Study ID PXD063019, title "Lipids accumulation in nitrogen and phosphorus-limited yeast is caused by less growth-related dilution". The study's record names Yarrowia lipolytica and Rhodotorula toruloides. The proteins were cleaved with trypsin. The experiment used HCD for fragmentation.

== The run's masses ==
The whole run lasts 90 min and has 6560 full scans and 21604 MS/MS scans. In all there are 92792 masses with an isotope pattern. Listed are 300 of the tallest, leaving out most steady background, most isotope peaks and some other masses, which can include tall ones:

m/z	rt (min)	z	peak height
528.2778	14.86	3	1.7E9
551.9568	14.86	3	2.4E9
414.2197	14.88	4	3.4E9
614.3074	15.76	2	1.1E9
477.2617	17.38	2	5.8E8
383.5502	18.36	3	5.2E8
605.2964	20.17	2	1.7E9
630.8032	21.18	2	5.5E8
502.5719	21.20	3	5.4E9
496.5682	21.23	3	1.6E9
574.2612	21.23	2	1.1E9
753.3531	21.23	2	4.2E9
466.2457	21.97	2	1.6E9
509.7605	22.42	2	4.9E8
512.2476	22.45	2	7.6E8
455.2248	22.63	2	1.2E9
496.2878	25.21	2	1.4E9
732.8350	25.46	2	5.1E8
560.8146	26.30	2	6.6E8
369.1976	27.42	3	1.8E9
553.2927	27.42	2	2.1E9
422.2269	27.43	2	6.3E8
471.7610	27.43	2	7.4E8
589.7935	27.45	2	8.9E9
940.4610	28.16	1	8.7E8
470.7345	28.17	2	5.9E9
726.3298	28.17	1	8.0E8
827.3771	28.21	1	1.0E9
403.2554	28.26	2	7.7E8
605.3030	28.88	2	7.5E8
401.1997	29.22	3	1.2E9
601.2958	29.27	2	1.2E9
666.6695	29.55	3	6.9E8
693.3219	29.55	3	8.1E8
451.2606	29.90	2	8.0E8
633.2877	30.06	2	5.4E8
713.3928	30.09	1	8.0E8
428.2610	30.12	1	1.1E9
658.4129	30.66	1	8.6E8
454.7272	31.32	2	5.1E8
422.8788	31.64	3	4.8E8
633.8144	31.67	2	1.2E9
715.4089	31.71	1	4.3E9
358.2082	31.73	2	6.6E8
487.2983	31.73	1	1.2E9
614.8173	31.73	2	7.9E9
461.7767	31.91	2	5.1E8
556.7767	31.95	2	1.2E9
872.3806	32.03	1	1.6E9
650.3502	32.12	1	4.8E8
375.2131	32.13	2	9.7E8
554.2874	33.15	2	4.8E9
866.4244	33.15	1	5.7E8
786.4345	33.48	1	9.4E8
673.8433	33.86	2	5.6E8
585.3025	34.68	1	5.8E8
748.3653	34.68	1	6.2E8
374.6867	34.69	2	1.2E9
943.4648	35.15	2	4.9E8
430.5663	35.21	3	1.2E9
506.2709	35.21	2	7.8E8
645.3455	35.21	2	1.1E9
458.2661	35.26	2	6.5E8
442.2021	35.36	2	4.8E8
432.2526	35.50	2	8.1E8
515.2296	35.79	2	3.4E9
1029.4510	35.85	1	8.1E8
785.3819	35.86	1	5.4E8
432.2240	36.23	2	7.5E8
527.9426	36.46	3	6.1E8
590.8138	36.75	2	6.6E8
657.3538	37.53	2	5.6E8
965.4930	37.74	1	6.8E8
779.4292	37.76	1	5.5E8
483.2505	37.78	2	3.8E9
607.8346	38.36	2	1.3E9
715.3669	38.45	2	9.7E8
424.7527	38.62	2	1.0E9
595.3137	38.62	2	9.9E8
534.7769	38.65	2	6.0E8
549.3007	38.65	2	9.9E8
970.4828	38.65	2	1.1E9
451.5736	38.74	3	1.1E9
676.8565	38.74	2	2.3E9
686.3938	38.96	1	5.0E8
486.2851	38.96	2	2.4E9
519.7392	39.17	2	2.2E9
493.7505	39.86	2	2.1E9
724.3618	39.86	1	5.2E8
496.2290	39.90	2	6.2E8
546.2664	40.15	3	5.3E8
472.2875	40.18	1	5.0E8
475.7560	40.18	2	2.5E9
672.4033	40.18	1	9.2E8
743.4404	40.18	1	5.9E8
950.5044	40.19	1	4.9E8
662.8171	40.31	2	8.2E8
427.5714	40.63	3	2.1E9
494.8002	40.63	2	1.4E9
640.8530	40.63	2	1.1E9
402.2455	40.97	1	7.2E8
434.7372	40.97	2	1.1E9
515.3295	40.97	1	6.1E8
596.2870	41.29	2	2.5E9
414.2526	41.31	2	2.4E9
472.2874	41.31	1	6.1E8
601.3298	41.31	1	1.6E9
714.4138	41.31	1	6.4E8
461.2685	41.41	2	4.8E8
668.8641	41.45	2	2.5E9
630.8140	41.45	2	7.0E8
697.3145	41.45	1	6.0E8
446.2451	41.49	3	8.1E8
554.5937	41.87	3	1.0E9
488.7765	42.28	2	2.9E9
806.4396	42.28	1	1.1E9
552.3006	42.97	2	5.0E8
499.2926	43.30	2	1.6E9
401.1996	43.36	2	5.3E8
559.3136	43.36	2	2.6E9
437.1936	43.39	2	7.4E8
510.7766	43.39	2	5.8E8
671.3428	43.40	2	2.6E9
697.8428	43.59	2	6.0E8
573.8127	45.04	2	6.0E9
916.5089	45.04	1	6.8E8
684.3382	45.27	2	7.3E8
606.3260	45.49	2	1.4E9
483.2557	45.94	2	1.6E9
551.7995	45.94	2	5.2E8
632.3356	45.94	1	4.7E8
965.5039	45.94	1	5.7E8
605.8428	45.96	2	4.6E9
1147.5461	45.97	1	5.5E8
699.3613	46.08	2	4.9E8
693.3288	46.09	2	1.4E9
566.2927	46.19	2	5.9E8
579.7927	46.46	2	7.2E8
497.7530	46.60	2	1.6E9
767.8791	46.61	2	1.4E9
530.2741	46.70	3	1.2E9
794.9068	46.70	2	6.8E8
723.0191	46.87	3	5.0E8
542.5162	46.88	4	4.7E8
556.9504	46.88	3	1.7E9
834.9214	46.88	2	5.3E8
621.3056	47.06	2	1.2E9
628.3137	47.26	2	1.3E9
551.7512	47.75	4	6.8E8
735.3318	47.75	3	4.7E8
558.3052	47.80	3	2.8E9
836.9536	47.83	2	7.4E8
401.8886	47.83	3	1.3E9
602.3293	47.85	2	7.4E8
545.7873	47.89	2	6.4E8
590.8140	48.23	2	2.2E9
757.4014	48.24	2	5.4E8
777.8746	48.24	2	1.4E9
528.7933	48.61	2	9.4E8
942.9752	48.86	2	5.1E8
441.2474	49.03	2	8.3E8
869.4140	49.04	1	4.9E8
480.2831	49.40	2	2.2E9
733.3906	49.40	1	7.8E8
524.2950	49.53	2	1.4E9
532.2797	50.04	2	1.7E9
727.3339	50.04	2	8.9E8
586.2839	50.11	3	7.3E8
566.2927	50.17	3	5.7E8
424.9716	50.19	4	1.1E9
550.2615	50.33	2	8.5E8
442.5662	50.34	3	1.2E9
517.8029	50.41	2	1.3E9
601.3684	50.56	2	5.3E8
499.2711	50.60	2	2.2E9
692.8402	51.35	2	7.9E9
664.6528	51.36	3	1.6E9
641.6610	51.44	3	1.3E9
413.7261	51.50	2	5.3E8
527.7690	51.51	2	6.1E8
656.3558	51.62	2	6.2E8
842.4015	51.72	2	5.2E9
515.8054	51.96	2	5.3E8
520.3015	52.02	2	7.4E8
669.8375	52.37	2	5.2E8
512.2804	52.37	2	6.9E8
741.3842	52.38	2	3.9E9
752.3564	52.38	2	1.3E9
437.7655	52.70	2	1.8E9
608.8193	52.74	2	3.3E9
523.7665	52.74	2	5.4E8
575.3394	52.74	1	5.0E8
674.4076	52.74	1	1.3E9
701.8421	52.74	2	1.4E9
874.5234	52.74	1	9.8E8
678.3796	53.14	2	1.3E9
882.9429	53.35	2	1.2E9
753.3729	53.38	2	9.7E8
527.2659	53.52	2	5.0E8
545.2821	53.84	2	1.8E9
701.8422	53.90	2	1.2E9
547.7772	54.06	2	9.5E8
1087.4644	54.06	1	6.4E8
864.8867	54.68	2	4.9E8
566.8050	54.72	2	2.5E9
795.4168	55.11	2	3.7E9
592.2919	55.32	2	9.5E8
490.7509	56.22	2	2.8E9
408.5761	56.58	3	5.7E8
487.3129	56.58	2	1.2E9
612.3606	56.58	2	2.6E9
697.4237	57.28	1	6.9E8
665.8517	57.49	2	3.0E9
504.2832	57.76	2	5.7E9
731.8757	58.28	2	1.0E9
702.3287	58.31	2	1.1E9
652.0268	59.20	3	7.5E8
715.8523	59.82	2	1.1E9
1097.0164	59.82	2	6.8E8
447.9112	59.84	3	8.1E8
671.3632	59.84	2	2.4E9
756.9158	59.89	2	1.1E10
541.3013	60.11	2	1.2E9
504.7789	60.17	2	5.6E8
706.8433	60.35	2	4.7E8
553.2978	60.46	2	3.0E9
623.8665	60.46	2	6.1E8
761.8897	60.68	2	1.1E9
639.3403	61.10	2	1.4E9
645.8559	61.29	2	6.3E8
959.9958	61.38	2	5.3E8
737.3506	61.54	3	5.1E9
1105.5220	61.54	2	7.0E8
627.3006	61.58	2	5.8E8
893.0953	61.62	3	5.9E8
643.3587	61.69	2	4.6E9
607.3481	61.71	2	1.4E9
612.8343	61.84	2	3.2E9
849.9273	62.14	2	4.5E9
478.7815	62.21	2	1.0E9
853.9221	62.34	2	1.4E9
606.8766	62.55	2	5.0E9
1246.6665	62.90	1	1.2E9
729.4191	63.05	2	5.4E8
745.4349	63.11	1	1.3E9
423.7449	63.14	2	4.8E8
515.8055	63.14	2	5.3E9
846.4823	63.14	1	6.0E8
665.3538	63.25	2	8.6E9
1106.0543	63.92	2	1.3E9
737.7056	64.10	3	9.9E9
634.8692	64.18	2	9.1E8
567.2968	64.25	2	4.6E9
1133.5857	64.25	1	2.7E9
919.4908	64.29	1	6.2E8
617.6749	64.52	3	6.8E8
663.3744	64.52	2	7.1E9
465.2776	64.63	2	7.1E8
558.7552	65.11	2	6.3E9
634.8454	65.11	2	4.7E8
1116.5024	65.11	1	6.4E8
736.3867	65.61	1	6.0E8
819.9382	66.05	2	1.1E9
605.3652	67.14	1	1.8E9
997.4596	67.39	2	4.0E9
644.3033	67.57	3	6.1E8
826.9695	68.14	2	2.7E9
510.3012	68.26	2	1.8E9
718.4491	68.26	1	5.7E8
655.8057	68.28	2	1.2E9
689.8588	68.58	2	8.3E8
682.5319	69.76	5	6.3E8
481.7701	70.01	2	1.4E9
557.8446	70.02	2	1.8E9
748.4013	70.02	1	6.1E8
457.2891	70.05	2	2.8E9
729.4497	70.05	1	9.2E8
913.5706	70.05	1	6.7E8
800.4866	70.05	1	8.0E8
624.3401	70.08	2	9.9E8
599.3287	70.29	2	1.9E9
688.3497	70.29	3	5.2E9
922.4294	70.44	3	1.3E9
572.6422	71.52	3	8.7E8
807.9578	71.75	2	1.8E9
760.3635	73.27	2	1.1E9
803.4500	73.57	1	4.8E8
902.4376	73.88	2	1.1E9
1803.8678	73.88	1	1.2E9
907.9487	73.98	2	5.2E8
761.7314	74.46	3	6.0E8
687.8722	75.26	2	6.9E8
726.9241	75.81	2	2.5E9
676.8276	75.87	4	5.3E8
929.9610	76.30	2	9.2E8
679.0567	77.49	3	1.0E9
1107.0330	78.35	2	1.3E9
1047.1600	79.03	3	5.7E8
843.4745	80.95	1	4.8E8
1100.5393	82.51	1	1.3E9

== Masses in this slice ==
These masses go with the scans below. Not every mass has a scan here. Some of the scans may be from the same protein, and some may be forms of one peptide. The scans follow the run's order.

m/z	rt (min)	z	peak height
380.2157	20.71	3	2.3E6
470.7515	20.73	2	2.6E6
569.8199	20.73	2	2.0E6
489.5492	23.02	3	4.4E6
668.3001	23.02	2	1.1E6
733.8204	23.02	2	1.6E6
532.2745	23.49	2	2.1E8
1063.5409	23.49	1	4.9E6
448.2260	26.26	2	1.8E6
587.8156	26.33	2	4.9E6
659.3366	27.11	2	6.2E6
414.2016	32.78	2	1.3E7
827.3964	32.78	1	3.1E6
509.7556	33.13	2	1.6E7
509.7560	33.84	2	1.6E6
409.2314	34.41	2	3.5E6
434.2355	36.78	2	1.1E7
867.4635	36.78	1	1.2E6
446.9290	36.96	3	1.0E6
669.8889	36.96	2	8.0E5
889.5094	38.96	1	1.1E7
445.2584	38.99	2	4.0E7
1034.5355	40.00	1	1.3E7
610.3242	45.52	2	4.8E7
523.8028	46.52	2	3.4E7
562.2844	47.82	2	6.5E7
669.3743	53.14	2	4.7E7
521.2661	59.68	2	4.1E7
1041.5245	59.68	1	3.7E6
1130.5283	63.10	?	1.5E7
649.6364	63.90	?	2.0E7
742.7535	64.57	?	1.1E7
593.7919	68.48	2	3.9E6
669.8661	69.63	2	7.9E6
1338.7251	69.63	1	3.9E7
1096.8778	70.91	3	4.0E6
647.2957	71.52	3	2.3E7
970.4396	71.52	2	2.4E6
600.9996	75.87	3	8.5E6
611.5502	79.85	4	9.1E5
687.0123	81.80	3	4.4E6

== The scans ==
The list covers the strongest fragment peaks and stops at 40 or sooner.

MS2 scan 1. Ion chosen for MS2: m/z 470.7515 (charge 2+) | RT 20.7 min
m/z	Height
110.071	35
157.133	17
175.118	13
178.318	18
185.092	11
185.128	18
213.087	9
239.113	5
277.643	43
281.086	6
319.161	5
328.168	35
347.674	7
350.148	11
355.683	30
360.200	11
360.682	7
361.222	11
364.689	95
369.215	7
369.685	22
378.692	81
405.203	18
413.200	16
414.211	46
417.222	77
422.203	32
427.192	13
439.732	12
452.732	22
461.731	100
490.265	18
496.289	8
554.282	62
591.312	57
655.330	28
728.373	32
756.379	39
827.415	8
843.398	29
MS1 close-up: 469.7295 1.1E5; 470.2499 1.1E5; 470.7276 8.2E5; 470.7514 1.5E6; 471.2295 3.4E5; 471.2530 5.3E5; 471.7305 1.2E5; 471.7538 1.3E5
Assignments: H immonium = 110.07, a2+ = 157.13, y1+ = 175.12, b2+ = 185.13, TH internal = 239.11, y6++ = 277.64, y7-H2O++ = 319.16, y7++ = 328.17, y4+ = 360.20, b4-H2O+ = 369.22, y8-H2O++ = 369.69, y8++ = 378.69, y9-H2O++ = 405.20, y9++ = 414.21, y5+ = 417.22, y6+ = 554.28, y7+ = 655.33, y8+ = 756.38, y9+ = 827.42
Call: LATTHGAGGR, probability 99%

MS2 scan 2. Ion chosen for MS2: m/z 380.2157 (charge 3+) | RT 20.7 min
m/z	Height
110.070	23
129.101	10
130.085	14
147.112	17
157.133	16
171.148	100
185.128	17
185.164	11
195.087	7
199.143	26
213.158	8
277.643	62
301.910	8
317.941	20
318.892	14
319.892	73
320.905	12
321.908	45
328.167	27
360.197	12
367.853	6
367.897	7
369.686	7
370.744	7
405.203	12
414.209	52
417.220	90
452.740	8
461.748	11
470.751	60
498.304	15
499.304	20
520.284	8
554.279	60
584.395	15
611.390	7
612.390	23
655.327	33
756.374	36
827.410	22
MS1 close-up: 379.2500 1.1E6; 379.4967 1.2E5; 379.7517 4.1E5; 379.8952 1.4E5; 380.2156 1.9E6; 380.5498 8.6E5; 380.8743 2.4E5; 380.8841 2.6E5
Relative to scan 1, the neutral mass is about 198.14 Da heavier. The two peak together, so the shorter may have broken off the longer in the ion source. Recurring here: scan 1's y5+, y6+, y6++, y7+, y7++, y8+, y9+ and y9++.
Assignments: H immonium = 110.07, LA-CO internal = 157.13, a2+ = 171.15, LA internal = 185.13, VL-CO internal = 185.16, HG internal = 195.09, b2+ = 199.14, VL internal = 213.16, y6++ = 277.64, y7++ = 328.17, y4+ = 360.20, y8-H2O++ = 369.69, y9-H2O++ = 405.20, y9++ = 414.21, y5+ = 417.22, y10-H2O++ = 461.75, y10++ = 470.75, y11++ = 520.28, y6+ = 554.28, y7+ = 655.33, y8+ = 756.37, y9+ = 827.41
Call: VVLATTHGAGGR, probability 99%

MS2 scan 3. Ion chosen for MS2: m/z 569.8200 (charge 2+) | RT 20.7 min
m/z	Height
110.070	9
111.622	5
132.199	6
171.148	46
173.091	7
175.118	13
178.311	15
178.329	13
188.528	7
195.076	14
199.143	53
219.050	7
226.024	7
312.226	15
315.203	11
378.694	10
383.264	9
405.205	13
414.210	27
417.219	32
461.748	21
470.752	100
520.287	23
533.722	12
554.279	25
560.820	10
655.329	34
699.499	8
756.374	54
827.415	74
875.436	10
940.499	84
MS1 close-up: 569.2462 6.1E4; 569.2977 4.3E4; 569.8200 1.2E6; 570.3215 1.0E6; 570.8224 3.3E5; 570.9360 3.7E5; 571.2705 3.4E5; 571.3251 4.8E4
Same neutral mass as scan 2, in a different charge state and at about the same time. Recurring here: that scan's y5+, y6+, y7+, y8+, y9+, y9++, y10++ and y11++.
Assignments: H immonium = 110.07, a2+ = 171.15, AT internal = 173.09, y1+ = 175.12, b2+ = 199.14, b3+ = 312.23, y8++ = 378.69, b4+ = 383.26, y9-H2O++ = 405.21, y9++ = 414.21, y5+ = 417.22, y10-H2O++ = 461.75, y10++ = 470.75, y11++ = 520.29, y6+ = 554.28, precursor-H2O++ = 560.82, y7+ = 655.33, y8+ = 756.37, y9+ = 827.42, y10+ = 940.50
Call: VVLATTHGAGGR, probability 99%

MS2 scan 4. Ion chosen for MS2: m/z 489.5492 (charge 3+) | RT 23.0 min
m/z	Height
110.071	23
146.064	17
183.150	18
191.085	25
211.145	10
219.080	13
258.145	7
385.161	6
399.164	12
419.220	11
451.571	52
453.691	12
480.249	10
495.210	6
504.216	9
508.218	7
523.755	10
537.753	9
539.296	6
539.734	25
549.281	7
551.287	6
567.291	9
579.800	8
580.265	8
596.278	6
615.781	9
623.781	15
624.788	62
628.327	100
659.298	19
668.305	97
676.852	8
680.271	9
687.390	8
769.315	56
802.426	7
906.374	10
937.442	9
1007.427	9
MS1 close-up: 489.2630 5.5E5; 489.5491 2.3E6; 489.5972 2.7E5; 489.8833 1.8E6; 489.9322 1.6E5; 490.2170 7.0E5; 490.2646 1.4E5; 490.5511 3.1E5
Assignments: H immonium = 110.07, a2+ = 191.09, b2+ = 219.08, SGL internal = 258.15, y8++ = 385.16, y4+ = 399.16, y9++ = 453.69, y10-H2O++ = 495.21, y10++ = 504.22, PDSAH internal = 508.22, y11++ = 539.73, y12++ = 596.28, y13-H2O++ = 615.78, y13++ = 624.79, y14-H2O++ = 659.30, y14++ = 668.31, y8+ = 769.32, y9+ = 906.37, y10+ = 1007.43
Call: MSGLATHPDSAHGDA, probability 99%

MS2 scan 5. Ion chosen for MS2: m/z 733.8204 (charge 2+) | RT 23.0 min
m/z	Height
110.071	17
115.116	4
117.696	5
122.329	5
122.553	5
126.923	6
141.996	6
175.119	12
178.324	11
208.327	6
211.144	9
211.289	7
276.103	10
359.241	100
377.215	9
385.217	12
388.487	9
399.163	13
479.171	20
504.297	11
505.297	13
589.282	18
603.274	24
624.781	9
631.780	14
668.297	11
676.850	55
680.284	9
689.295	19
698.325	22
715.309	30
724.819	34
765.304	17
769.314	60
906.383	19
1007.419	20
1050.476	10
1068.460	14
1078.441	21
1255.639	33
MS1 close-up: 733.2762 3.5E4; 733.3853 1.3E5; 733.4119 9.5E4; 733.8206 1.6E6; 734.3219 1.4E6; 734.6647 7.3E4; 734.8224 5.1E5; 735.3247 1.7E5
Same neutral mass as scan 4, in a different charge state and at about the same time. Recurring here: scan 4's y4+, y8+, y9+, y10+, y13++ and y14++.
Assignments: H immonium = 110.07, b3+ = 276.10, y4+ = 399.16, b12++ = 603.27, y13++ = 624.78, b13++ = 631.78, y14++ = 668.30, b14-H2O++ = 680.28, b14++ = 689.30, b7+ = 698.33, precursor-H2O++ = 724.82, y8+ = 769.31, y9+ = 906.38, y10+ = 1007.42, b11-H2O+ = 1050.48, b11+ = 1068.46, y11+ = 1078.44
Call: MSGLATHPDSAHGDA, probability 99%

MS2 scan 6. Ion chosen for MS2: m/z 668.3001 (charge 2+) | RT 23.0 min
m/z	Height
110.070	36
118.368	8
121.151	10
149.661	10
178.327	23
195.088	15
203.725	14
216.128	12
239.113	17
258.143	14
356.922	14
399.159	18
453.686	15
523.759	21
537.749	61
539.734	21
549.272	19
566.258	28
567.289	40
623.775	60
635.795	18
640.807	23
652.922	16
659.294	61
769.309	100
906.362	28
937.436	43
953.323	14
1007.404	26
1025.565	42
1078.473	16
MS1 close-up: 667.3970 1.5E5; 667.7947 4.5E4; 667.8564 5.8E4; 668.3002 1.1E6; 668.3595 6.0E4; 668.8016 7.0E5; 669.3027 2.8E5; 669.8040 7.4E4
Compared with scan 4, the neutral mass is about 131.04 Da lighter. The two peak together, so the shorter may have broken off the longer in the ion source. Shared peaks include that scan's y4+, y8+, y9+, y9++, y10+ and y11++.
Assignments: H immonium = 110.07, HG internal = 195.09, TH internal = 239.11, b3+ = 258.14, y4+ = 399.16, y9++ = 453.69, b11++ = 537.75, y11++ = 539.73, b6-H2O+ = 549.27, b12++ = 566.26, b6+ = 567.29, b13++ = 623.78, precursor-H2O++ = 659.29, y8+ = 769.31, y9+ = 906.36, b10+ = 937.44, y10+ = 1007.40, y11+ = 1078.47
Call: SGLATHPDSAHGDA, probability 99%

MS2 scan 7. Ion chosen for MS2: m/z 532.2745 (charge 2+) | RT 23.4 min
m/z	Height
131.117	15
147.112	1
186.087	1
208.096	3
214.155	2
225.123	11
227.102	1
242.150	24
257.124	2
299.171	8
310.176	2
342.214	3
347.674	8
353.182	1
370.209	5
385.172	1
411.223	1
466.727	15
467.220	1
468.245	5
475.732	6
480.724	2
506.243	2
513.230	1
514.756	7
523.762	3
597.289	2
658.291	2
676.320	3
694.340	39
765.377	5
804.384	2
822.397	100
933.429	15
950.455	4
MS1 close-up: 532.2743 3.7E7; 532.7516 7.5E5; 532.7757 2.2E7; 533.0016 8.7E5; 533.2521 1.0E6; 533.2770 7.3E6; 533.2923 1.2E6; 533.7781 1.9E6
Assignments: y1+ = 147.11, QG internal = 186.09, a2+ = 214.16, b2-NH3+ = 225.12, PE internal = 227.10, b2+ = 242.15, QGA internal = 257.12, b3+ = 299.17, y2+ = 310.18, a4+ = 342.21, y6++ = 347.67, b4-NH3+ = 353.18, b4+ = 370.21, PEGT internal = 385.17, y3+ = 411.22, y9-H2O++ = 466.73, y9-NH3++ = 467.22, y4+ = 468.25, y9++ = 475.73, precursor-NH3++ = 523.76, y5+ = 597.29, y6+ = 694.34, y7+ = 765.38, y8-H2O+ = 804.38, y8+ = 822.40, y9-NH3+ = 933.43, y9+ = 950.46
Call: LQGAPEGTYK, probability 99%

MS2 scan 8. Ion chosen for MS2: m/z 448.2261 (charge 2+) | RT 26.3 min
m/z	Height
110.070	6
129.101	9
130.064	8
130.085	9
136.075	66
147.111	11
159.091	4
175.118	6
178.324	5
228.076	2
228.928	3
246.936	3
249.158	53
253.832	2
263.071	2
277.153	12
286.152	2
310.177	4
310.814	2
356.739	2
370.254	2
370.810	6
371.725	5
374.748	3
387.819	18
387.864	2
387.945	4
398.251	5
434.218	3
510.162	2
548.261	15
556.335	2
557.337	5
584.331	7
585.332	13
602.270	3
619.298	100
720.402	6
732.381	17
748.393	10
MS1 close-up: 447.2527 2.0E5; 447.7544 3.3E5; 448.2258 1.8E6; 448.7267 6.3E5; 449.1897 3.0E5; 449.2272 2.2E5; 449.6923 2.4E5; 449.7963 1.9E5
Assignments: Y immonium = 136.08, y1+ = 175.12, a2+ = 249.16, b2+ = 277.15, y2-NH3+ = 286.15, y3+ = 434.22, y4+ = 548.26, y5-NH3+ = 602.27, y5+ = 619.30, y6+ = 732.38
Call: YLANMQR, probability 98%

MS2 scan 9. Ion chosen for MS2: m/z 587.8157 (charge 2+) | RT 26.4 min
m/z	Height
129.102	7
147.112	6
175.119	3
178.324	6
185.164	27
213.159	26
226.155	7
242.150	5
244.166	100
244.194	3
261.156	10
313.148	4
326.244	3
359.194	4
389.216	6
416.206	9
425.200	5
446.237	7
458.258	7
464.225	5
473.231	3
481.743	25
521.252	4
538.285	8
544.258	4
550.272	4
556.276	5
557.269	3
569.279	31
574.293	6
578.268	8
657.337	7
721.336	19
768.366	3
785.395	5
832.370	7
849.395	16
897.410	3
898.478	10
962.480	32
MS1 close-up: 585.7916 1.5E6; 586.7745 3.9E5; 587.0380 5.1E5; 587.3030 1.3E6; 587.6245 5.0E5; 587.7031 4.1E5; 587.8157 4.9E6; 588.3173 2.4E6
Assignments: y1-H2O+ = 129.10, y1+ = 147.11, a2+ = 185.16, b2+ = 213.16, LQ internal = 242.15, y3+ = 261.16, b3+ = 326.24, y4+ = 389.22, y8++ = 425.20, y5+ = 446.24, y9-NH3++ = 473.23, y9++ = 481.74, y10++ = 538.29, y6-NH3+ = 557.27, y6+ = 574.29, y7-CH4SO+ = 657.34, y7+ = 721.34, y8-CH4SO+ = 785.40, y8-NH3+ = 832.37, y8+ = 849.40, y9-CH4SO+ = 898.48, y9+ = 962.48
Call: VLLQM(+15.99)QGQGGK, probability 99%

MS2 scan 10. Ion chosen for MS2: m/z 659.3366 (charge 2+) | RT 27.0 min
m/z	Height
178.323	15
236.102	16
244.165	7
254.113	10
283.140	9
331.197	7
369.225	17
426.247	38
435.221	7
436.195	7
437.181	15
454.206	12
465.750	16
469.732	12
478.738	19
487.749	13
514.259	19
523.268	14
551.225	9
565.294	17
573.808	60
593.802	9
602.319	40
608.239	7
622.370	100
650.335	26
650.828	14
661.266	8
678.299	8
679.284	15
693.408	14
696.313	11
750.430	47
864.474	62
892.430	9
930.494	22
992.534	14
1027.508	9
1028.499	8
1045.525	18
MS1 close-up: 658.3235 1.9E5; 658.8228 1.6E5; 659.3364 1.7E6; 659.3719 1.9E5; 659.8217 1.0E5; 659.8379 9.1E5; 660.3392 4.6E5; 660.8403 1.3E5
Assignments: PGQ internal = 283.14, y3+ = 369.23, y4+ = 426.25, b6-H2O+ = 436.20, b6-NH3+ = 437.18, b6+ = 454.21, b7-NH3+ = 551.23, y12-NH3++ = 565.29, y12++ = 573.81, y13-NH3++ = 593.80, y13++ = 602.32, y6+ = 622.37, precursor-H2O++ = 650.34, precursor-NH3++ = 650.83, b9-H2O+ = 678.30, b9-NH3+ = 679.28, y7+ = 693.41, b9+ = 696.31, y8+ = 750.43, y9+ = 864.47, b11+ = 892.43, y10+ = 992.53, b13-H2O+ = 1028.50
Call: GGGPGQNGAPVGPPR, probability 99%

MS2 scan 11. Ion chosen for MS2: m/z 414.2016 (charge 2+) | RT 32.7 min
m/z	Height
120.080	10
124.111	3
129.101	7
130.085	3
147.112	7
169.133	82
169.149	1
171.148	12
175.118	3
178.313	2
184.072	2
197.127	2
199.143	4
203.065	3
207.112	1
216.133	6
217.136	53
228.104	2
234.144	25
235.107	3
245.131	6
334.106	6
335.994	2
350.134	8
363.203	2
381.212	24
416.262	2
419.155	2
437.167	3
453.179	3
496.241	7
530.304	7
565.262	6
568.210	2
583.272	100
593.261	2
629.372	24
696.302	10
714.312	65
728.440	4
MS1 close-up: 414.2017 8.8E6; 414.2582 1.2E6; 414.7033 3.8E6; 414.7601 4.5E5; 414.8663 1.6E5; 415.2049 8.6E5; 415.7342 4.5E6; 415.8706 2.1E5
Assignments: F immonium = 120.08, y1-H2O+ = 129.10, y1-NH3+ = 130.09, y1+ = 147.11, SD internal = 203.07, FS-CO internal = 207.11, y2-H2O+ = 216.13, a2+ = 217.14, y2+ = 234.14, FS internal = 235.11, b2+ = 245.13, MSD internal = 334.11, SDF internal = 350.13, y3-H2O+ = 363.20, y3+ = 381.21, SDFS internal = 437.17, y4+ = 496.24, y5-H2O+ = 565.26, y5+ = 583.27, y6-H2O+ = 696.30, y6+ = 714.31
Call: LMSDFSK, probability 99%

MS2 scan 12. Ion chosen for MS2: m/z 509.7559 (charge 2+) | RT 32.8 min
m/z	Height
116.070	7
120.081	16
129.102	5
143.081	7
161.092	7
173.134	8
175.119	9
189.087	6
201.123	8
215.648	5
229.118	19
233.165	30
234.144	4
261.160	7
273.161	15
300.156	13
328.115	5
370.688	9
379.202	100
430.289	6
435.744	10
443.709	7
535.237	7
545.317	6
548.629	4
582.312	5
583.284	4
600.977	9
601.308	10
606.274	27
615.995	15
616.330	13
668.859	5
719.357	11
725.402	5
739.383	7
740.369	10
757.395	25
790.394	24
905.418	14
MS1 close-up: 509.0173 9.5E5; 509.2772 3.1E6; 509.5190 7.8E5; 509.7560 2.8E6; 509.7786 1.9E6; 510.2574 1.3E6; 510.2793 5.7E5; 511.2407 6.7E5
Assignments: y1-H2O+ = 129.10, a2+ = 201.12, b2+ = 229.12, y2+ = 234.14, b3+ = 300.16, y5+ = 535.24, y6+ = 606.27, y7+ = 719.36, y8+ = 790.39, y9+ = 905.42
Call: LDALADADSK, probability 99%

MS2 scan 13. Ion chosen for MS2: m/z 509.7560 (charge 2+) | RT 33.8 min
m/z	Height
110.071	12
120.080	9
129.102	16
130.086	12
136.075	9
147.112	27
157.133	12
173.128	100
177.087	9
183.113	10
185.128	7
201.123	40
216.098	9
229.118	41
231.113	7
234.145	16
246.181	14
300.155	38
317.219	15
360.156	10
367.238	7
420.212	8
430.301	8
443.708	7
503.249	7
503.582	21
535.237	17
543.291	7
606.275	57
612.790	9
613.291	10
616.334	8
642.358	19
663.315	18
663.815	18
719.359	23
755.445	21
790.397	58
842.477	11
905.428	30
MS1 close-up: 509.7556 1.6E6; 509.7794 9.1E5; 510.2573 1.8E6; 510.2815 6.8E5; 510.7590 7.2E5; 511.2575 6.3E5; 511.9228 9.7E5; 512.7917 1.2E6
The same precursor as scan 12. Recurring here: that scan's b2+, b3+, y2+, y5+, y6+, y7+, y8+ and y9+.
Assignments: y1-H2O+ = 129.10, y1-NH3+ = 130.09, y1+ = 147.11, AL-CO internal = 157.13, AL internal = 185.13, a2+ = 201.12, b2+ = 229.12, y2+ = 234.15, b3+ = 300.16, y4+ = 420.21, y5+ = 535.24, y6+ = 606.28, y7+ = 719.36, y8+ = 790.40, y9+ = 905.43
Call: LDALADADSK, probability 99%

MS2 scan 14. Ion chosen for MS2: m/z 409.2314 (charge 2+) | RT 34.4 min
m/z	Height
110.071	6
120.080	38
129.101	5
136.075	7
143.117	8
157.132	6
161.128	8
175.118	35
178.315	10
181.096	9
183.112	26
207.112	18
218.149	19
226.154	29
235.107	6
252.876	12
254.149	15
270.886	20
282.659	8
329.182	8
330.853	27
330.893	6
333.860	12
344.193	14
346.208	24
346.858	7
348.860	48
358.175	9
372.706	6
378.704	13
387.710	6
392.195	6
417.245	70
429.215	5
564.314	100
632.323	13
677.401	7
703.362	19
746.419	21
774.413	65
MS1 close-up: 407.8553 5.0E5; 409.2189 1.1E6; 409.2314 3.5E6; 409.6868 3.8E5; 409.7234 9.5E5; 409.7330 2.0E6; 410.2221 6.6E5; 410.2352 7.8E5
Assignments: none
Call: unidentified

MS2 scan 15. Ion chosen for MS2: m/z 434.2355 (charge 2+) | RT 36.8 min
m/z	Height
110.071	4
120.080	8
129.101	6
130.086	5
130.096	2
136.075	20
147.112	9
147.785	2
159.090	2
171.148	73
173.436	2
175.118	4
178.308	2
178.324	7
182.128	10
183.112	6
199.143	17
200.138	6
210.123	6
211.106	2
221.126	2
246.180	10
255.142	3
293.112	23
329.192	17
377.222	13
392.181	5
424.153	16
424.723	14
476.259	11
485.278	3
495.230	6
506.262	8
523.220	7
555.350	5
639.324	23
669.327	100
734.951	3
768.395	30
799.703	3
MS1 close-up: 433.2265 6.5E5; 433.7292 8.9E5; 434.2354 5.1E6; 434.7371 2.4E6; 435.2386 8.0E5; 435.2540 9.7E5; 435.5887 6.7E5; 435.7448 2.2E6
Assignments: y1-H2O+ = 129.10, y1-NH3+ = 130.09, Y immonium = 136.08, y1+ = 147.11, a2+ = 171.15, b2+ = 199.14, y2+ = 246.18, YE internal = 293.11, y3+ = 377.22, VYE internal = 392.18, YEM internal = 424.15, y4+ = 506.26, VYEM internal = 523.22, y5+ = 669.33, y6+ = 768.40
Call: VVYEMVK, probability 99%

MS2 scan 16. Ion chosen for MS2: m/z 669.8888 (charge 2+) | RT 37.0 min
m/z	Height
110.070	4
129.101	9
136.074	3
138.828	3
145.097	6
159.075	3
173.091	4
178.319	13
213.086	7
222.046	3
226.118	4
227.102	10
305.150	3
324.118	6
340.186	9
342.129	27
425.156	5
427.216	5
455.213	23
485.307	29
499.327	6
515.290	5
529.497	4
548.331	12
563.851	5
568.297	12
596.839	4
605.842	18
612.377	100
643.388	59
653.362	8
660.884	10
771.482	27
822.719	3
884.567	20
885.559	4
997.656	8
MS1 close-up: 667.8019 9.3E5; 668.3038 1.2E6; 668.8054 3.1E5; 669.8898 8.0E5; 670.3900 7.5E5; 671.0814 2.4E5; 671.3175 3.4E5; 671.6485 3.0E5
Assignments: y1-H2O+ = 129.10, TA-CO internal = 145.10, TA internal = 173.09, b2+ = 213.09, PE internal = 227.10, b3-H2O+ = 324.12, b6-NH3++ = 340.19, b3+ = 342.13, a4+ = 427.22, b4+ = 455.21, y9++ = 499.33, y10++ = 563.85, b5+ = 568.30, b11++ = 596.84, y11++ = 612.38, y6+ = 643.39, precursor-H2O++ = 660.88, y7+ = 771.48, y8+ = 884.57, y9+ = 997.66
Call: DPELLKPTAARK, probability 99%

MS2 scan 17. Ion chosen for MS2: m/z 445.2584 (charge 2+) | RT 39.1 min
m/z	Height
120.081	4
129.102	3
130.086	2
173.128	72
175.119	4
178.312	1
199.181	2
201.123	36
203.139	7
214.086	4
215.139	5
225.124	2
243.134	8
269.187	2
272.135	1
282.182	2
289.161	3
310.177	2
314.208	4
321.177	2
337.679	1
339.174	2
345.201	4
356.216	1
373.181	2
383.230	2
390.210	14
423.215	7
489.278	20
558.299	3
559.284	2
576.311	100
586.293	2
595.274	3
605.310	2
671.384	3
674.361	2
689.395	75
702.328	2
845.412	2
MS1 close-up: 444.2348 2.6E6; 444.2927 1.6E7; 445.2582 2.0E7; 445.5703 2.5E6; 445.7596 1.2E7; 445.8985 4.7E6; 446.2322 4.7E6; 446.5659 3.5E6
Assignments: a2+ = 173.13, y1+ = 175.12, b2+ = 201.12, y2-NH3+ = 272.14, y2+ = 289.16, b3+ = 314.21, y6++ = 345.20, y3-NH3+ = 373.18, b4-H2O+ = 383.23, y3+ = 390.21, y4+ = 489.28, y5-H2O+ = 558.30, y5-NH3+ = 559.28, y5+ = 576.31, y6-H2O+ = 671.38, y6+ = 689.40
Call: SLISVTNR, probability 98%

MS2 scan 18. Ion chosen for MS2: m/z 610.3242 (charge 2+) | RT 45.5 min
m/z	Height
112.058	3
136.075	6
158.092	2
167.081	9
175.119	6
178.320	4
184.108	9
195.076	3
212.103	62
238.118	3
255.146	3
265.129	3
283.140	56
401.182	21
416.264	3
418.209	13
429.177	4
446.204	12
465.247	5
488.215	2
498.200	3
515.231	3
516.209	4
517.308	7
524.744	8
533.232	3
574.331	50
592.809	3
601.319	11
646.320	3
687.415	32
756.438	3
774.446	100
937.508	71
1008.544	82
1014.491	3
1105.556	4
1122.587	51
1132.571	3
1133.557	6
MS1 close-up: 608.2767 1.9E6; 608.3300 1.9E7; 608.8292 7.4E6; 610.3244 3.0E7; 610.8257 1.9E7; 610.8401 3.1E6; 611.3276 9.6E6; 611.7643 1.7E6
Assignments: Y immonium = 136.08, y1-NH3+ = 158.09, y1+ = 175.12, a2+ = 184.11, b2-NH3+ = 195.08, b2+ = 212.10, a3+ = 255.15, b3-H2O+ = 265.13, b3+ = 283.14, y3+ = 416.26, a4+ = 418.21, b4-NH3+ = 429.18, b4+ = 446.20, b5-NH3+ = 516.21, y4+ = 517.31, b5+ = 533.23, y5+ = 574.33, precursor-H2O++ = 601.32, b6+ = 646.32, y6+ = 687.42, y7-H2O+ = 756.44, y7+ = 774.45, y8+ = 937.51, y9+ = 1008.54, y10-NH3+ = 1105.56, y10+ = 1122.59
Call: PNAYSLGTQLR, probability 99%

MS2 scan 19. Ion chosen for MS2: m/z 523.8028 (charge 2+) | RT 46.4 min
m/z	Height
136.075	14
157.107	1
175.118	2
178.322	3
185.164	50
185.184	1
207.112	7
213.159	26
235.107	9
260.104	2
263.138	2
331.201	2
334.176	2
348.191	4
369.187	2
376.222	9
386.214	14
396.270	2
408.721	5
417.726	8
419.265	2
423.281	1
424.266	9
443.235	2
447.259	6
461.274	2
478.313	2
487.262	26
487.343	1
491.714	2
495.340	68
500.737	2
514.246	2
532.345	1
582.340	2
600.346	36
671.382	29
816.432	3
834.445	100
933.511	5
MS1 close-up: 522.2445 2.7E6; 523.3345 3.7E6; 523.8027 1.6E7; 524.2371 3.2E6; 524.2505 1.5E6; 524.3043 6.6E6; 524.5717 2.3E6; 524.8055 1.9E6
Assignments: Y immonium = 136.08, y1-H2O+ = 157.11, y1+ = 175.12, a2+ = 185.16, YA-CO internal = 207.11, b2+ = 213.16, YA internal = 235.11, VY internal = 263.14, VYA internal = 334.18, YAL internal = 348.19, y3-NH3+ = 369.19, b3+ = 376.22, y3+ = 386.21, y7-H2O++ = 408.72, y7++ = 417.73, a4+ = 419.27, b4+ = 447.26, y4+ = 487.26, y5-H2O+ = 582.34, y5+ = 600.35, y6+ = 671.38, y7-H2O+ = 816.43, y7+ = 834.45, y8+ = 933.51
Call: LVYALTPNR, probability 99%

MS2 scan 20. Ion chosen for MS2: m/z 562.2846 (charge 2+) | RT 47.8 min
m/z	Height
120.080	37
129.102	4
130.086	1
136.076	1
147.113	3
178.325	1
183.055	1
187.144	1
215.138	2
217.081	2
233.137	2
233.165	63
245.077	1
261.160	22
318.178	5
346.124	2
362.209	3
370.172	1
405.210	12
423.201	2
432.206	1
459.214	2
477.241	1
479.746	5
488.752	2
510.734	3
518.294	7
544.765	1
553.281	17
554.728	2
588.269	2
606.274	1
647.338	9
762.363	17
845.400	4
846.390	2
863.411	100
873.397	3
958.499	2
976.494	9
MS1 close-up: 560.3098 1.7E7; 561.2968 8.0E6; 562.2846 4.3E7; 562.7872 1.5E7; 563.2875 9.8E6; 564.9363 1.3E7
Assignments: F immonium = 120.08, y1-H2O+ = 129.10, y1-NH3+ = 130.09, y1+ = 147.11, LT-CO internal = 187.14, LT internal = 215.14, TD internal = 217.08, a2+ = 233.17, DE internal = 245.08, b2+ = 261.16, y3+ = 318.18, TDE internal = 346.12, b3+ = 362.21, y4+ = 405.21, y8-H2O++ = 423.20, y8++ = 432.21, b4+ = 477.24, y9-H2O++ = 479.75, y9++ = 488.75, y5+ = 518.29, precursor-H2O++ = 553.28, b5-H2O+ = 588.27, b5+ = 606.27, y6+ = 647.34, y7+ = 762.36, b8-H2O+ = 845.40, y8-NH3+ = 846.39, b8+ = 863.41, y9+ = 976.49
Call: FLTDEISGNK, probability 99%

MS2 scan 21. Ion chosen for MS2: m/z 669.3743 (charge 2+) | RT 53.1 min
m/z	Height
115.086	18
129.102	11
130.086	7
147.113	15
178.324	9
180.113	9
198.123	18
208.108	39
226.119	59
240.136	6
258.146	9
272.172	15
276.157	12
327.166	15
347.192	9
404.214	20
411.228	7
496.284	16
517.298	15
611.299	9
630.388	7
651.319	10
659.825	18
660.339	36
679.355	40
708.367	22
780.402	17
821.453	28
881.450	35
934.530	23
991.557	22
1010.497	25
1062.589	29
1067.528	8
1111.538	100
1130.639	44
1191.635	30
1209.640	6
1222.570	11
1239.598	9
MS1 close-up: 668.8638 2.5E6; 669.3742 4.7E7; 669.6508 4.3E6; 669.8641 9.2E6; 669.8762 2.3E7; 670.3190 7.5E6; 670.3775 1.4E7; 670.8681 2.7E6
Assignments: y1-H2O+ = 129.10, y1-NH3+ = 130.09, y1+ = 147.11, a2+ = 198.12, b2-H2O+ = 208.11, b2+ = 226.12, y2-H2O+ = 258.15, y2+ = 276.16, y3+ = 347.19, y4+ = 404.21, y5+ = 517.30, y6+ = 630.39, b7+ = 708.37, b8+ = 821.45, b9+ = 934.53, b10+ = 991.56, b11+ = 1062.59, b12+ = 1191.64
Call: QPAST(-18.01)IQILGAEK, probability 45%; QPAS(-18.01)TIQILGAEK, probability 30%

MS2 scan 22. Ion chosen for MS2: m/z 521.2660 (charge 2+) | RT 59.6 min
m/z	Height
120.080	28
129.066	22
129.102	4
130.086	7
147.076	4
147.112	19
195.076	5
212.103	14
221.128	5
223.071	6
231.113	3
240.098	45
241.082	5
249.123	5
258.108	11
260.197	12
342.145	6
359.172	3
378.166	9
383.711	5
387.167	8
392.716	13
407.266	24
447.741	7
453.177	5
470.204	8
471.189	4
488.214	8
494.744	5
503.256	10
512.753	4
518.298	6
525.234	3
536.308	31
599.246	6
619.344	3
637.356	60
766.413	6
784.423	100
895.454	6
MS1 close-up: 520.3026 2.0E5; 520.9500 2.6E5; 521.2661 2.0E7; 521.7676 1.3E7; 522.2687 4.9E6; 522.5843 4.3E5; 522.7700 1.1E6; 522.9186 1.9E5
Assignments: F immonium = 120.08, y1-H2O+ = 129.10, y1-NH3+ = 130.09, y1+ = 147.11, FT-CO internal = 221.13, FT-H2O internal = 231.11, b2-H2O+ = 240.10, b2-NH3+ = 241.08, FT internal = 249.12, b2+ = 258.11, y2+ = 260.20, FTE internal = 378.17, y6-H2O++ = 383.71, b3-H2O+ = 387.17, y6++ = 392.72, y3+ = 407.27, y7-H2O++ = 447.74, b4-H2O+ = 488.21, precursor-NH3++ = 512.75, y4-H2O+ = 518.30, FTEF internal = 525.23, y4+ = 536.31, y5-H2O+ = 619.34, y5+ = 637.36, y6-H2O+ = 766.41, y6+ = 784.42, y7-NH3+ = 895.45
Call: EQFTEFLK, probability 99%

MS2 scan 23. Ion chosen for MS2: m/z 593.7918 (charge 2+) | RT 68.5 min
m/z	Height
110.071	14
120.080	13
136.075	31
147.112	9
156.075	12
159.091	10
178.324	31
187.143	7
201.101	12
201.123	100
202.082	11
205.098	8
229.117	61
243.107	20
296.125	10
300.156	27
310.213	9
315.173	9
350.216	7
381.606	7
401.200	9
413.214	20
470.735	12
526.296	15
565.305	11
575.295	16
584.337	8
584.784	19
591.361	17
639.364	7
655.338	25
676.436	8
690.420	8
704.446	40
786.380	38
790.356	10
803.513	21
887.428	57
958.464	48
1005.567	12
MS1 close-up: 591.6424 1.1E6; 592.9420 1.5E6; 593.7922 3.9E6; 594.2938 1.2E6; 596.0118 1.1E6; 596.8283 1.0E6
Assignments: H immonium = 110.07, y1+ = 156.08, a2+ = 201.12, b2+ = 229.12, y2+ = 243.11, b3+ = 300.16, b4+ = 401.20, y4+ = 413.21, y9-H2O++ = 470.74, y5+ = 526.30, precursor-H2O++ = 584.78, y6+ = 655.34, y7+ = 786.38, y8+ = 887.43, y9+ = 958.46
Call: DLATMELGLSH, probability 99%

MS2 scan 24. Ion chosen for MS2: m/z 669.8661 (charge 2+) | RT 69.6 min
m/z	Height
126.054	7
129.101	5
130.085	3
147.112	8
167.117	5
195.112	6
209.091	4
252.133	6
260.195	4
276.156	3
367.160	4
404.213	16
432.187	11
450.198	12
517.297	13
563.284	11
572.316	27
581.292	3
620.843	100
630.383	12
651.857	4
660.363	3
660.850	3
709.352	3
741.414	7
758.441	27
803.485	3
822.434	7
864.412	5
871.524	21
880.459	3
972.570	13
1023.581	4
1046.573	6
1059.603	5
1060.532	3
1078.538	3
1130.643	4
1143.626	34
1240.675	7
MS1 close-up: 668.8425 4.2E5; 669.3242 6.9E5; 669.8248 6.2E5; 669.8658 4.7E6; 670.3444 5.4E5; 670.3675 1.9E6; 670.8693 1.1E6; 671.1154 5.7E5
Assignments: y1-H2O+ = 129.10, y1-NH3+ = 130.09, y1+ = 147.11, b2+ = 209.09, a3+ = 252.13, y2+ = 276.16, b4+ = 367.16, y4+ = 404.21, b5-H2O+ = 450.20, y5+ = 517.30, b6-H2O+ = 563.28, b6+ = 581.29, y6+ = 630.38, b7+ = 709.35, y7-NH3+ = 741.41, y7+ = 758.44, b8+ = 822.43, y8+ = 871.52, y9+ = 972.57, y10+ = 1059.60, y11+ = 1130.64
Call: (-17.03)-QPASTIQILGAEK, probability 99%

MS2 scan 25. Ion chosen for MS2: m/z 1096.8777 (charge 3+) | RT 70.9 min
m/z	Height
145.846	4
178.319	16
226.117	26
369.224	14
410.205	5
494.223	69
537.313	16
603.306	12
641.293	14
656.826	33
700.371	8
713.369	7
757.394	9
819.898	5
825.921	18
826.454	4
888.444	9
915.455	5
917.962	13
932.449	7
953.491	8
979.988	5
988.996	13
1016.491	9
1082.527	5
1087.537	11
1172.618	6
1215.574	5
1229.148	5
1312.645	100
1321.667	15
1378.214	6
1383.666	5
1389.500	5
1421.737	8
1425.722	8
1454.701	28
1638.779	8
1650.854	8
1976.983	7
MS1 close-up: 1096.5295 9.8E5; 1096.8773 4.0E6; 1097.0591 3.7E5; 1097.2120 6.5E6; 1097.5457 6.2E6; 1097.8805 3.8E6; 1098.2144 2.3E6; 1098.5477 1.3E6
Assignments: PQ internal = 226.12, y3+ = 369.22, PSPQ internal = 410.21, y5+ = 537.31, y12++ = 656.83, y6+ = 700.37, y13++ = 713.37, y7+ = 757.39, b17++ = 819.90, y15++ = 825.92, y8+ = 888.44, y17++ = 917.96, b19++ = 932.45, y18++ = 953.49, b20-H2O++ = 979.99, b20++ = 989.00, y9+ = 1016.49, b11+ = 1082.53, y10+ = 1087.54, y11+ = 1215.57, y23++ = 1229.15, y12+ = 1312.65, y25++ = 1321.67, y26++ = 1378.21, b14+ = 1383.67, y27++ = 1421.74, y13+ = 1425.72, b15+ = 1454.70, b17+ = 1638.78, y15+ = 1650.85, b20+ = 1976.98
Call: SASSNSLGQLHGPFAPSPQLPQAQMGYPAPPR, probability 99%

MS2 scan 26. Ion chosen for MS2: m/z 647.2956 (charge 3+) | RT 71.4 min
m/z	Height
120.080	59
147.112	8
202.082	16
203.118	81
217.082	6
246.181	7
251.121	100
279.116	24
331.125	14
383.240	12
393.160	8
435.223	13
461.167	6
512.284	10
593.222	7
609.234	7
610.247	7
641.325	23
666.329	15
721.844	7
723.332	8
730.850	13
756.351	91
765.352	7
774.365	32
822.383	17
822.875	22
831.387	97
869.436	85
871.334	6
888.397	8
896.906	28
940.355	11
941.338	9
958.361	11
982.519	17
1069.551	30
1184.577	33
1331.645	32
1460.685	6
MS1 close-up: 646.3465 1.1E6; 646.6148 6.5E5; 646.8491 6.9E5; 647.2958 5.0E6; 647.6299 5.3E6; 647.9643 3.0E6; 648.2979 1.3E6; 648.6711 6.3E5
Assignments: F immonium = 120.08, y1+ = 147.11, NS internal = 202.08, SE internal = 217.08, y2+ = 246.18, a2+ = 251.12, b2+ = 279.12, NSE internal = 331.13, y3+ = 383.24, b3+ = 393.16, y7++ = 435.22, y4+ = 512.28, b5+ = 609.23, y5+ = 641.33, y11++ = 666.33, y12-H2O++ = 721.84, y12++ = 730.85, y6+ = 756.35, y13-H2O++ = 765.35, y13++ = 774.37, y14-H2O++ = 822.38, y14-NH3++ = 822.88, y14++ = 831.39, y7+ = 869.44, b7+ = 871.33, y15++ = 896.91, b8-H2O+ = 940.36, b8-NH3+ = 941.34, b8+ = 958.36, y8+ = 982.52, y9+ = 1069.55, y10+ = 1184.58, y11+ = 1331.65, y12+ = 1460.69
Call: FMNSEFDSLLDEEHVK, probability 99%

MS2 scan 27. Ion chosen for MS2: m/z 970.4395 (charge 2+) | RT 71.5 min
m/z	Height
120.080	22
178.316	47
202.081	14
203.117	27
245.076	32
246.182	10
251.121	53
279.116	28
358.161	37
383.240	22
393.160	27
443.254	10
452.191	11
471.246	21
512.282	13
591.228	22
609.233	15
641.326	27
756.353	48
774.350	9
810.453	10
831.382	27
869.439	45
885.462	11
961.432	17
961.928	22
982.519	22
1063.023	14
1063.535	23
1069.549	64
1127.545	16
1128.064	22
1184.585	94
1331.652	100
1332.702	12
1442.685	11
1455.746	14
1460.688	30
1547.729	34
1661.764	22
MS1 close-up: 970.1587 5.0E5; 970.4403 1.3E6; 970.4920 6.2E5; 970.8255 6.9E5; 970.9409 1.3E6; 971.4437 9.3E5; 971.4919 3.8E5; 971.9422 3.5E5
The same neutral mass as scan 26, in a different charge state and at about the same time. Recurring here: that scan's y6+, y7+, y8+, y9+, y10+, y11+, y12+ and y14++.
Assignments: F immonium = 120.08, NS internal = 202.08, DE internal = 245.08, y2+ = 246.18, a2+ = 251.12, b2+ = 279.12, LDE internal = 358.16, y3+ = 383.24, b3+ = 393.16, LLDE internal = 471.25, y4+ = 512.28, b5-H2O+ = 591.23, b5+ = 609.23, y5+ = 641.33, y6+ = 756.35, y14++ = 831.38, y7+ = 869.44, precursor-H2O++ = 961.43, precursor-NH3++ = 961.93, y8+ = 982.52, y9+ = 1069.55, y10+ = 1184.59, y11+ = 1331.65, y12-H2O+ = 1442.69, y12+ = 1460.69, y13+ = 1547.73, y14+ = 1661.76
Call: FMNSEFDSLLDEEHVK, probability 99%

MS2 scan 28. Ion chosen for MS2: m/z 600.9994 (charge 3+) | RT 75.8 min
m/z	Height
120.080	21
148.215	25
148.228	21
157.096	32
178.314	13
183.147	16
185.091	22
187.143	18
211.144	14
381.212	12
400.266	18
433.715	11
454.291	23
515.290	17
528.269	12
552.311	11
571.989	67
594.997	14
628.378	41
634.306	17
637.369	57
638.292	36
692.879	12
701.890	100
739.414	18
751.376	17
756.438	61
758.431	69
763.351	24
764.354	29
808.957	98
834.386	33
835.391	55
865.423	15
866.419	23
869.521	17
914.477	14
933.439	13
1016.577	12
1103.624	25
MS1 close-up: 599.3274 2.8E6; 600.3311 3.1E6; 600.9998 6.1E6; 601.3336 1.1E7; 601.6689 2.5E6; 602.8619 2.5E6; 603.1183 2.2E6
Assignments: F immonium = 120.08, a2+ = 157.10, b2+ = 185.09, b4-H2O+ = 381.21, y3+ = 400.27, y4+ = 515.29, b5+ = 528.27, y9++ = 552.31, y15+++ = 571.99, precursor-H2O+++ = 595.00, y5+ = 628.38, y11++ = 637.37, y12-H2O++ = 692.88, y12++ = 701.89, y6-NH3+ = 739.41, y6+ = 756.44, y13++ = 758.43, y14++ = 808.96, y7+ = 869.52, y8+ = 1016.58, y9+ = 1103.62
Call: SPTLEGLSFIQLDRPK, probability 99%
Likely also present: DHASVQINVAEVDESGK/3 at m/z 599.96, with y6+ = 634.31, b6+ = 638.29, b7+ = 751.38, y7+ = 763.35, y8+ = 834.39, b8+ = 865.42

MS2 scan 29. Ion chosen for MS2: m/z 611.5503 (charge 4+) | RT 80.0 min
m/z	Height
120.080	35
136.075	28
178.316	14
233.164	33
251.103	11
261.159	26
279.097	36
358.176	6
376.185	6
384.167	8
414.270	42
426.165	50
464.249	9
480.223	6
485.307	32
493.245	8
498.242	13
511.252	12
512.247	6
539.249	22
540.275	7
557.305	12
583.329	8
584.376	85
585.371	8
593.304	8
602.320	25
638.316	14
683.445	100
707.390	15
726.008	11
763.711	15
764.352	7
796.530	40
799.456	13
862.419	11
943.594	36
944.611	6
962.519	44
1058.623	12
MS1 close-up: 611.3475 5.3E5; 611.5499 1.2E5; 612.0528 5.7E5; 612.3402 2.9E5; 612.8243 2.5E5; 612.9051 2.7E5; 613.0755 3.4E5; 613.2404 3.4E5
Assignments: none
Call: unassigned

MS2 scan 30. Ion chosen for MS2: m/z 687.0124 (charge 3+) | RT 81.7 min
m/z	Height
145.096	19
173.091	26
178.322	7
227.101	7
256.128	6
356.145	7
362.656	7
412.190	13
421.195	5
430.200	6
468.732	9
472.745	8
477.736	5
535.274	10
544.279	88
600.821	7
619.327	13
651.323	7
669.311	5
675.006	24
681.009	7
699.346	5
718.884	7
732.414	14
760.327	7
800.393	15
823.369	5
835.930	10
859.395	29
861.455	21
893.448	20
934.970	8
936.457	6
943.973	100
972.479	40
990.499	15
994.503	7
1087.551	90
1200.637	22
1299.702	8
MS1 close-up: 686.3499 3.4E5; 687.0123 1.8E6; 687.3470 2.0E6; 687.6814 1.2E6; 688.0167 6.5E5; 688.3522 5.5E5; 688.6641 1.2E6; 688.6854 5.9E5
Assignments: a2+ = 145.10, b2+ = 173.09, PE internal = 227.10, b3-H2O+ = 256.13, PEE internal = 356.15, b8-H2O++ = 421.20, b8++ = 430.20, b9-H2O++ = 477.74, b10++ = 535.27, y9++ = 544.28, y10++ = 600.82, y5+ = 619.33, precursor-H2O+++ = 681.01, y12++ = 718.88, y6+ = 732.41, b7+ = 760.33, y14++ = 835.93, b8+ = 859.40, y7+ = 861.46, y15++ = 893.45, y16-H2O++ = 934.97, y16++ = 943.97, b9+ = 972.48, y8+ = 990.50, y17++ = 994.50, y9+ = 1087.55, y10+ = 1200.64, y11+ = 1299.70
Call: ATTDFSHVLPEELEETLK, probability 99%

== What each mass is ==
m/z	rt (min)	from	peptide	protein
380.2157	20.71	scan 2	VVLATTHGAGGR	DNA helicase (A0A2T0A1A7)
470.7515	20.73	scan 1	LATTHGAGGR	DNA helicase (A0A2T0A1A7)
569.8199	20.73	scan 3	VVLATTHGAGGR	DNA helicase (A0A2T0A1A7)
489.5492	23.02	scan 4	MSGLATHPDSAHGDA	cystathionine beta-synthase (A0A2T0A4L2)
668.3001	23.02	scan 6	SGLATHPDSAHGDA	cystathionine beta-synthase (A0A2T0A4L2)
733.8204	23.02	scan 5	MSGLATHPDSAHGDA	cystathionine beta-synthase (A0A2T0A4L2)
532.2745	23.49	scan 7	LQGAPEGTYK	FGENESH: predicted gene_10.30 protein (A0A0K3CKX2)
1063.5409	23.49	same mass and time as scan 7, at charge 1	LQGAPEGTYK	FGENESH: predicted gene_10.30 protein (A0A0K3CKX2)
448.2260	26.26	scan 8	YLANMQR	Transcription elongation factor SPT6 (A0A0K3CCM4)
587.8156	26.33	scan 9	VLLQM(+15.99)QGQGGK	FGENESH: predicted gene_10.30 protein (A0A0K3CKX2)
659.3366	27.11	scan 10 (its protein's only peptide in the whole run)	GGGPGQNGAPVGPPR	BY PROTMAP: gi|472587919|gb|EMS25415.1| high-glucose-regulated protein 8 [Rhodosporidium toruloides NP11] gi|647401579|emb|CDR47920.1| RHTO0S15e03664g1_1 [Rhodosporidium toruloides] (A0A0K3CLQ6) (rests on one peptide)
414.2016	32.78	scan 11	LMSDFSK	Transcription elongation factor SPT6 (A0A0K3CCM4)
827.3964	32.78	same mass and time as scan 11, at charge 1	LMSDFSK	Transcription elongation factor SPT6 (A0A0K3CCM4)
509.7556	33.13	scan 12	LDALADADSK	Nucleolar protein 58 (A0A2T0AJG6)
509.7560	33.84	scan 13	LDALADADSK	Nucleolar protein 58 (A0A2T0AJG6)
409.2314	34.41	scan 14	unknown	-
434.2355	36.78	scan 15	VVYEMVK	FGENESH: predicted gene_10.30 protein (A0A0K3CKX2)
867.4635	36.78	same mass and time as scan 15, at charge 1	VVYEMVK	FGENESH: predicted gene_10.30 protein (A0A0K3CKX2)
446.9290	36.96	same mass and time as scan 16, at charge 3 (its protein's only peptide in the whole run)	DPELLKPTAARK	DDB1- and CUL4-associated factor 13 (A0A0K3CGC4) (rests on one peptide)
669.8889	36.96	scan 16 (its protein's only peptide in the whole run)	DPELLKPTAARK	DDB1- and CUL4-associated factor 13 (A0A0K3CGC4) (rests on one peptide)
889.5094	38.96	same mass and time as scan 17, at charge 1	SLISVTNR	Transcription elongation factor SPT6 (A0A0K3CCM4)
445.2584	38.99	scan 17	SLISVTNR	Transcription elongation factor SPT6 (A0A0K3CCM4)
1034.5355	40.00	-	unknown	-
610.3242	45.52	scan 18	PNAYSLGTQLR	Transcription elongation factor SPT6 (A0A0K3CCM4)
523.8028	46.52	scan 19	LVYALTPNR	FGENESH: predicted gene_10.30 protein (A0A0K3CKX2)
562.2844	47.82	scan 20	FLTDEISGNK	Nucleolar protein 58 (A0A2T0AJG6)
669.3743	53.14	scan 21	QPAST(-18.01)IQILGAEK (only a guess)	Nucleolar protein 58 (A0A2T0AJG6), if the peptide is right
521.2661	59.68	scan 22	EQFTEFLK	Transcription elongation factor SPT6 (A0A0K3CCM4)
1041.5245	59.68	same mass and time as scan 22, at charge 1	EQFTEFLK	Transcription elongation factor SPT6 (A0A0K3CCM4)
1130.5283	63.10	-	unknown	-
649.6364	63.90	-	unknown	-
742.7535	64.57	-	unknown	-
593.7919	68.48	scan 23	DLATMELGLSH	Nucleolar protein 58 (A0A2T0AJG6)
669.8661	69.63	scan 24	(-17.03)-QPASTIQILGAEK	Nucleolar protein 58 (A0A2T0AJG6)
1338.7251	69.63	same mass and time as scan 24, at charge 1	(-17.03)-QPASTIQILGAEK	Nucleolar protein 58 (A0A2T0AJG6)
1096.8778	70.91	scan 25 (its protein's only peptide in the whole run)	SASSNSLGQLHGPFAPSPQLPQAQMGYPAPPR	Uncharacterized protein (A0A2T0A1U9) (rests on one peptide)
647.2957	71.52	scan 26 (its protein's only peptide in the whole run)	FMNSEFDSLLDEEHVK	Glutathione-S-transferase (A0A0K3CPH2) (rests on one peptide)
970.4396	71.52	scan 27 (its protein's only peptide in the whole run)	FMNSEFDSLLDEEHVK	Glutathione-S-transferase (A0A0K3CPH2) (rests on one peptide)
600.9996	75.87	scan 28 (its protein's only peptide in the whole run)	SPTLEGLSFIQLDRPK	BY PROTMAP: gi|472584382|gb|EMS21976.1| methylglutaconyl-CoA hydratase [Rhodosporidium toruloides NP11] gi|647395281|emb|CDR36577.1| RHTO0S02e04016g1_1 [Rhodosporidium toruloides] (A0A0K3CJG2) (rests on one peptide)
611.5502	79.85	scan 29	unknown	-
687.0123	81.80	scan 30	ATTDFSHVLPEELEETLK	Nucleolar protein 58 (A0A2T0AJG6)

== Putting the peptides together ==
- Scans 1, 2 and 3: 2 peptides of DNA helicase (AAT19DRAFT_9904, A0A2T0A1A7). These scans cover residues 379-390 of its 739 residues.
- Scans 4, 5 and 6: 2 peptides of cystathionine beta-synthase (AAT19DRAFT_15712, A0A2T0A4L2). These scans cover residues 373-387 of its 387 residues.
- Scans 7, 9, 15 and 19: 4 peptides of FGENESH: predicted gene_10.30 protein (FGENESH: predicted gene_10.30, A0A0K3CKX2). These scans cover residues 1898-1906, 1939-1949, 1991-1997 and 2040-2049 of its 2144 residues.
- Scans 8, 11, 17, 18 and 22: 5 peptides of Transcription elongation factor SPT6 (FGENESH: predicted gene_3.629, A0A0K3CCM4). These scans cover residues 656-662, 789-796, 938-945, 1279-1285 and 1321-1331 of its 1558 residues.
- Scans 12, 13, 20, 23, 24 and 30: 5 peptides of Nucleolar protein 58 (AAT19DRAFT_9225, A0A2T0AJG6). These scans cover residues 80-89, 143-153, 227-244, 320-332 and 381-390 of its 553 residues. Scan 21 may belong here too.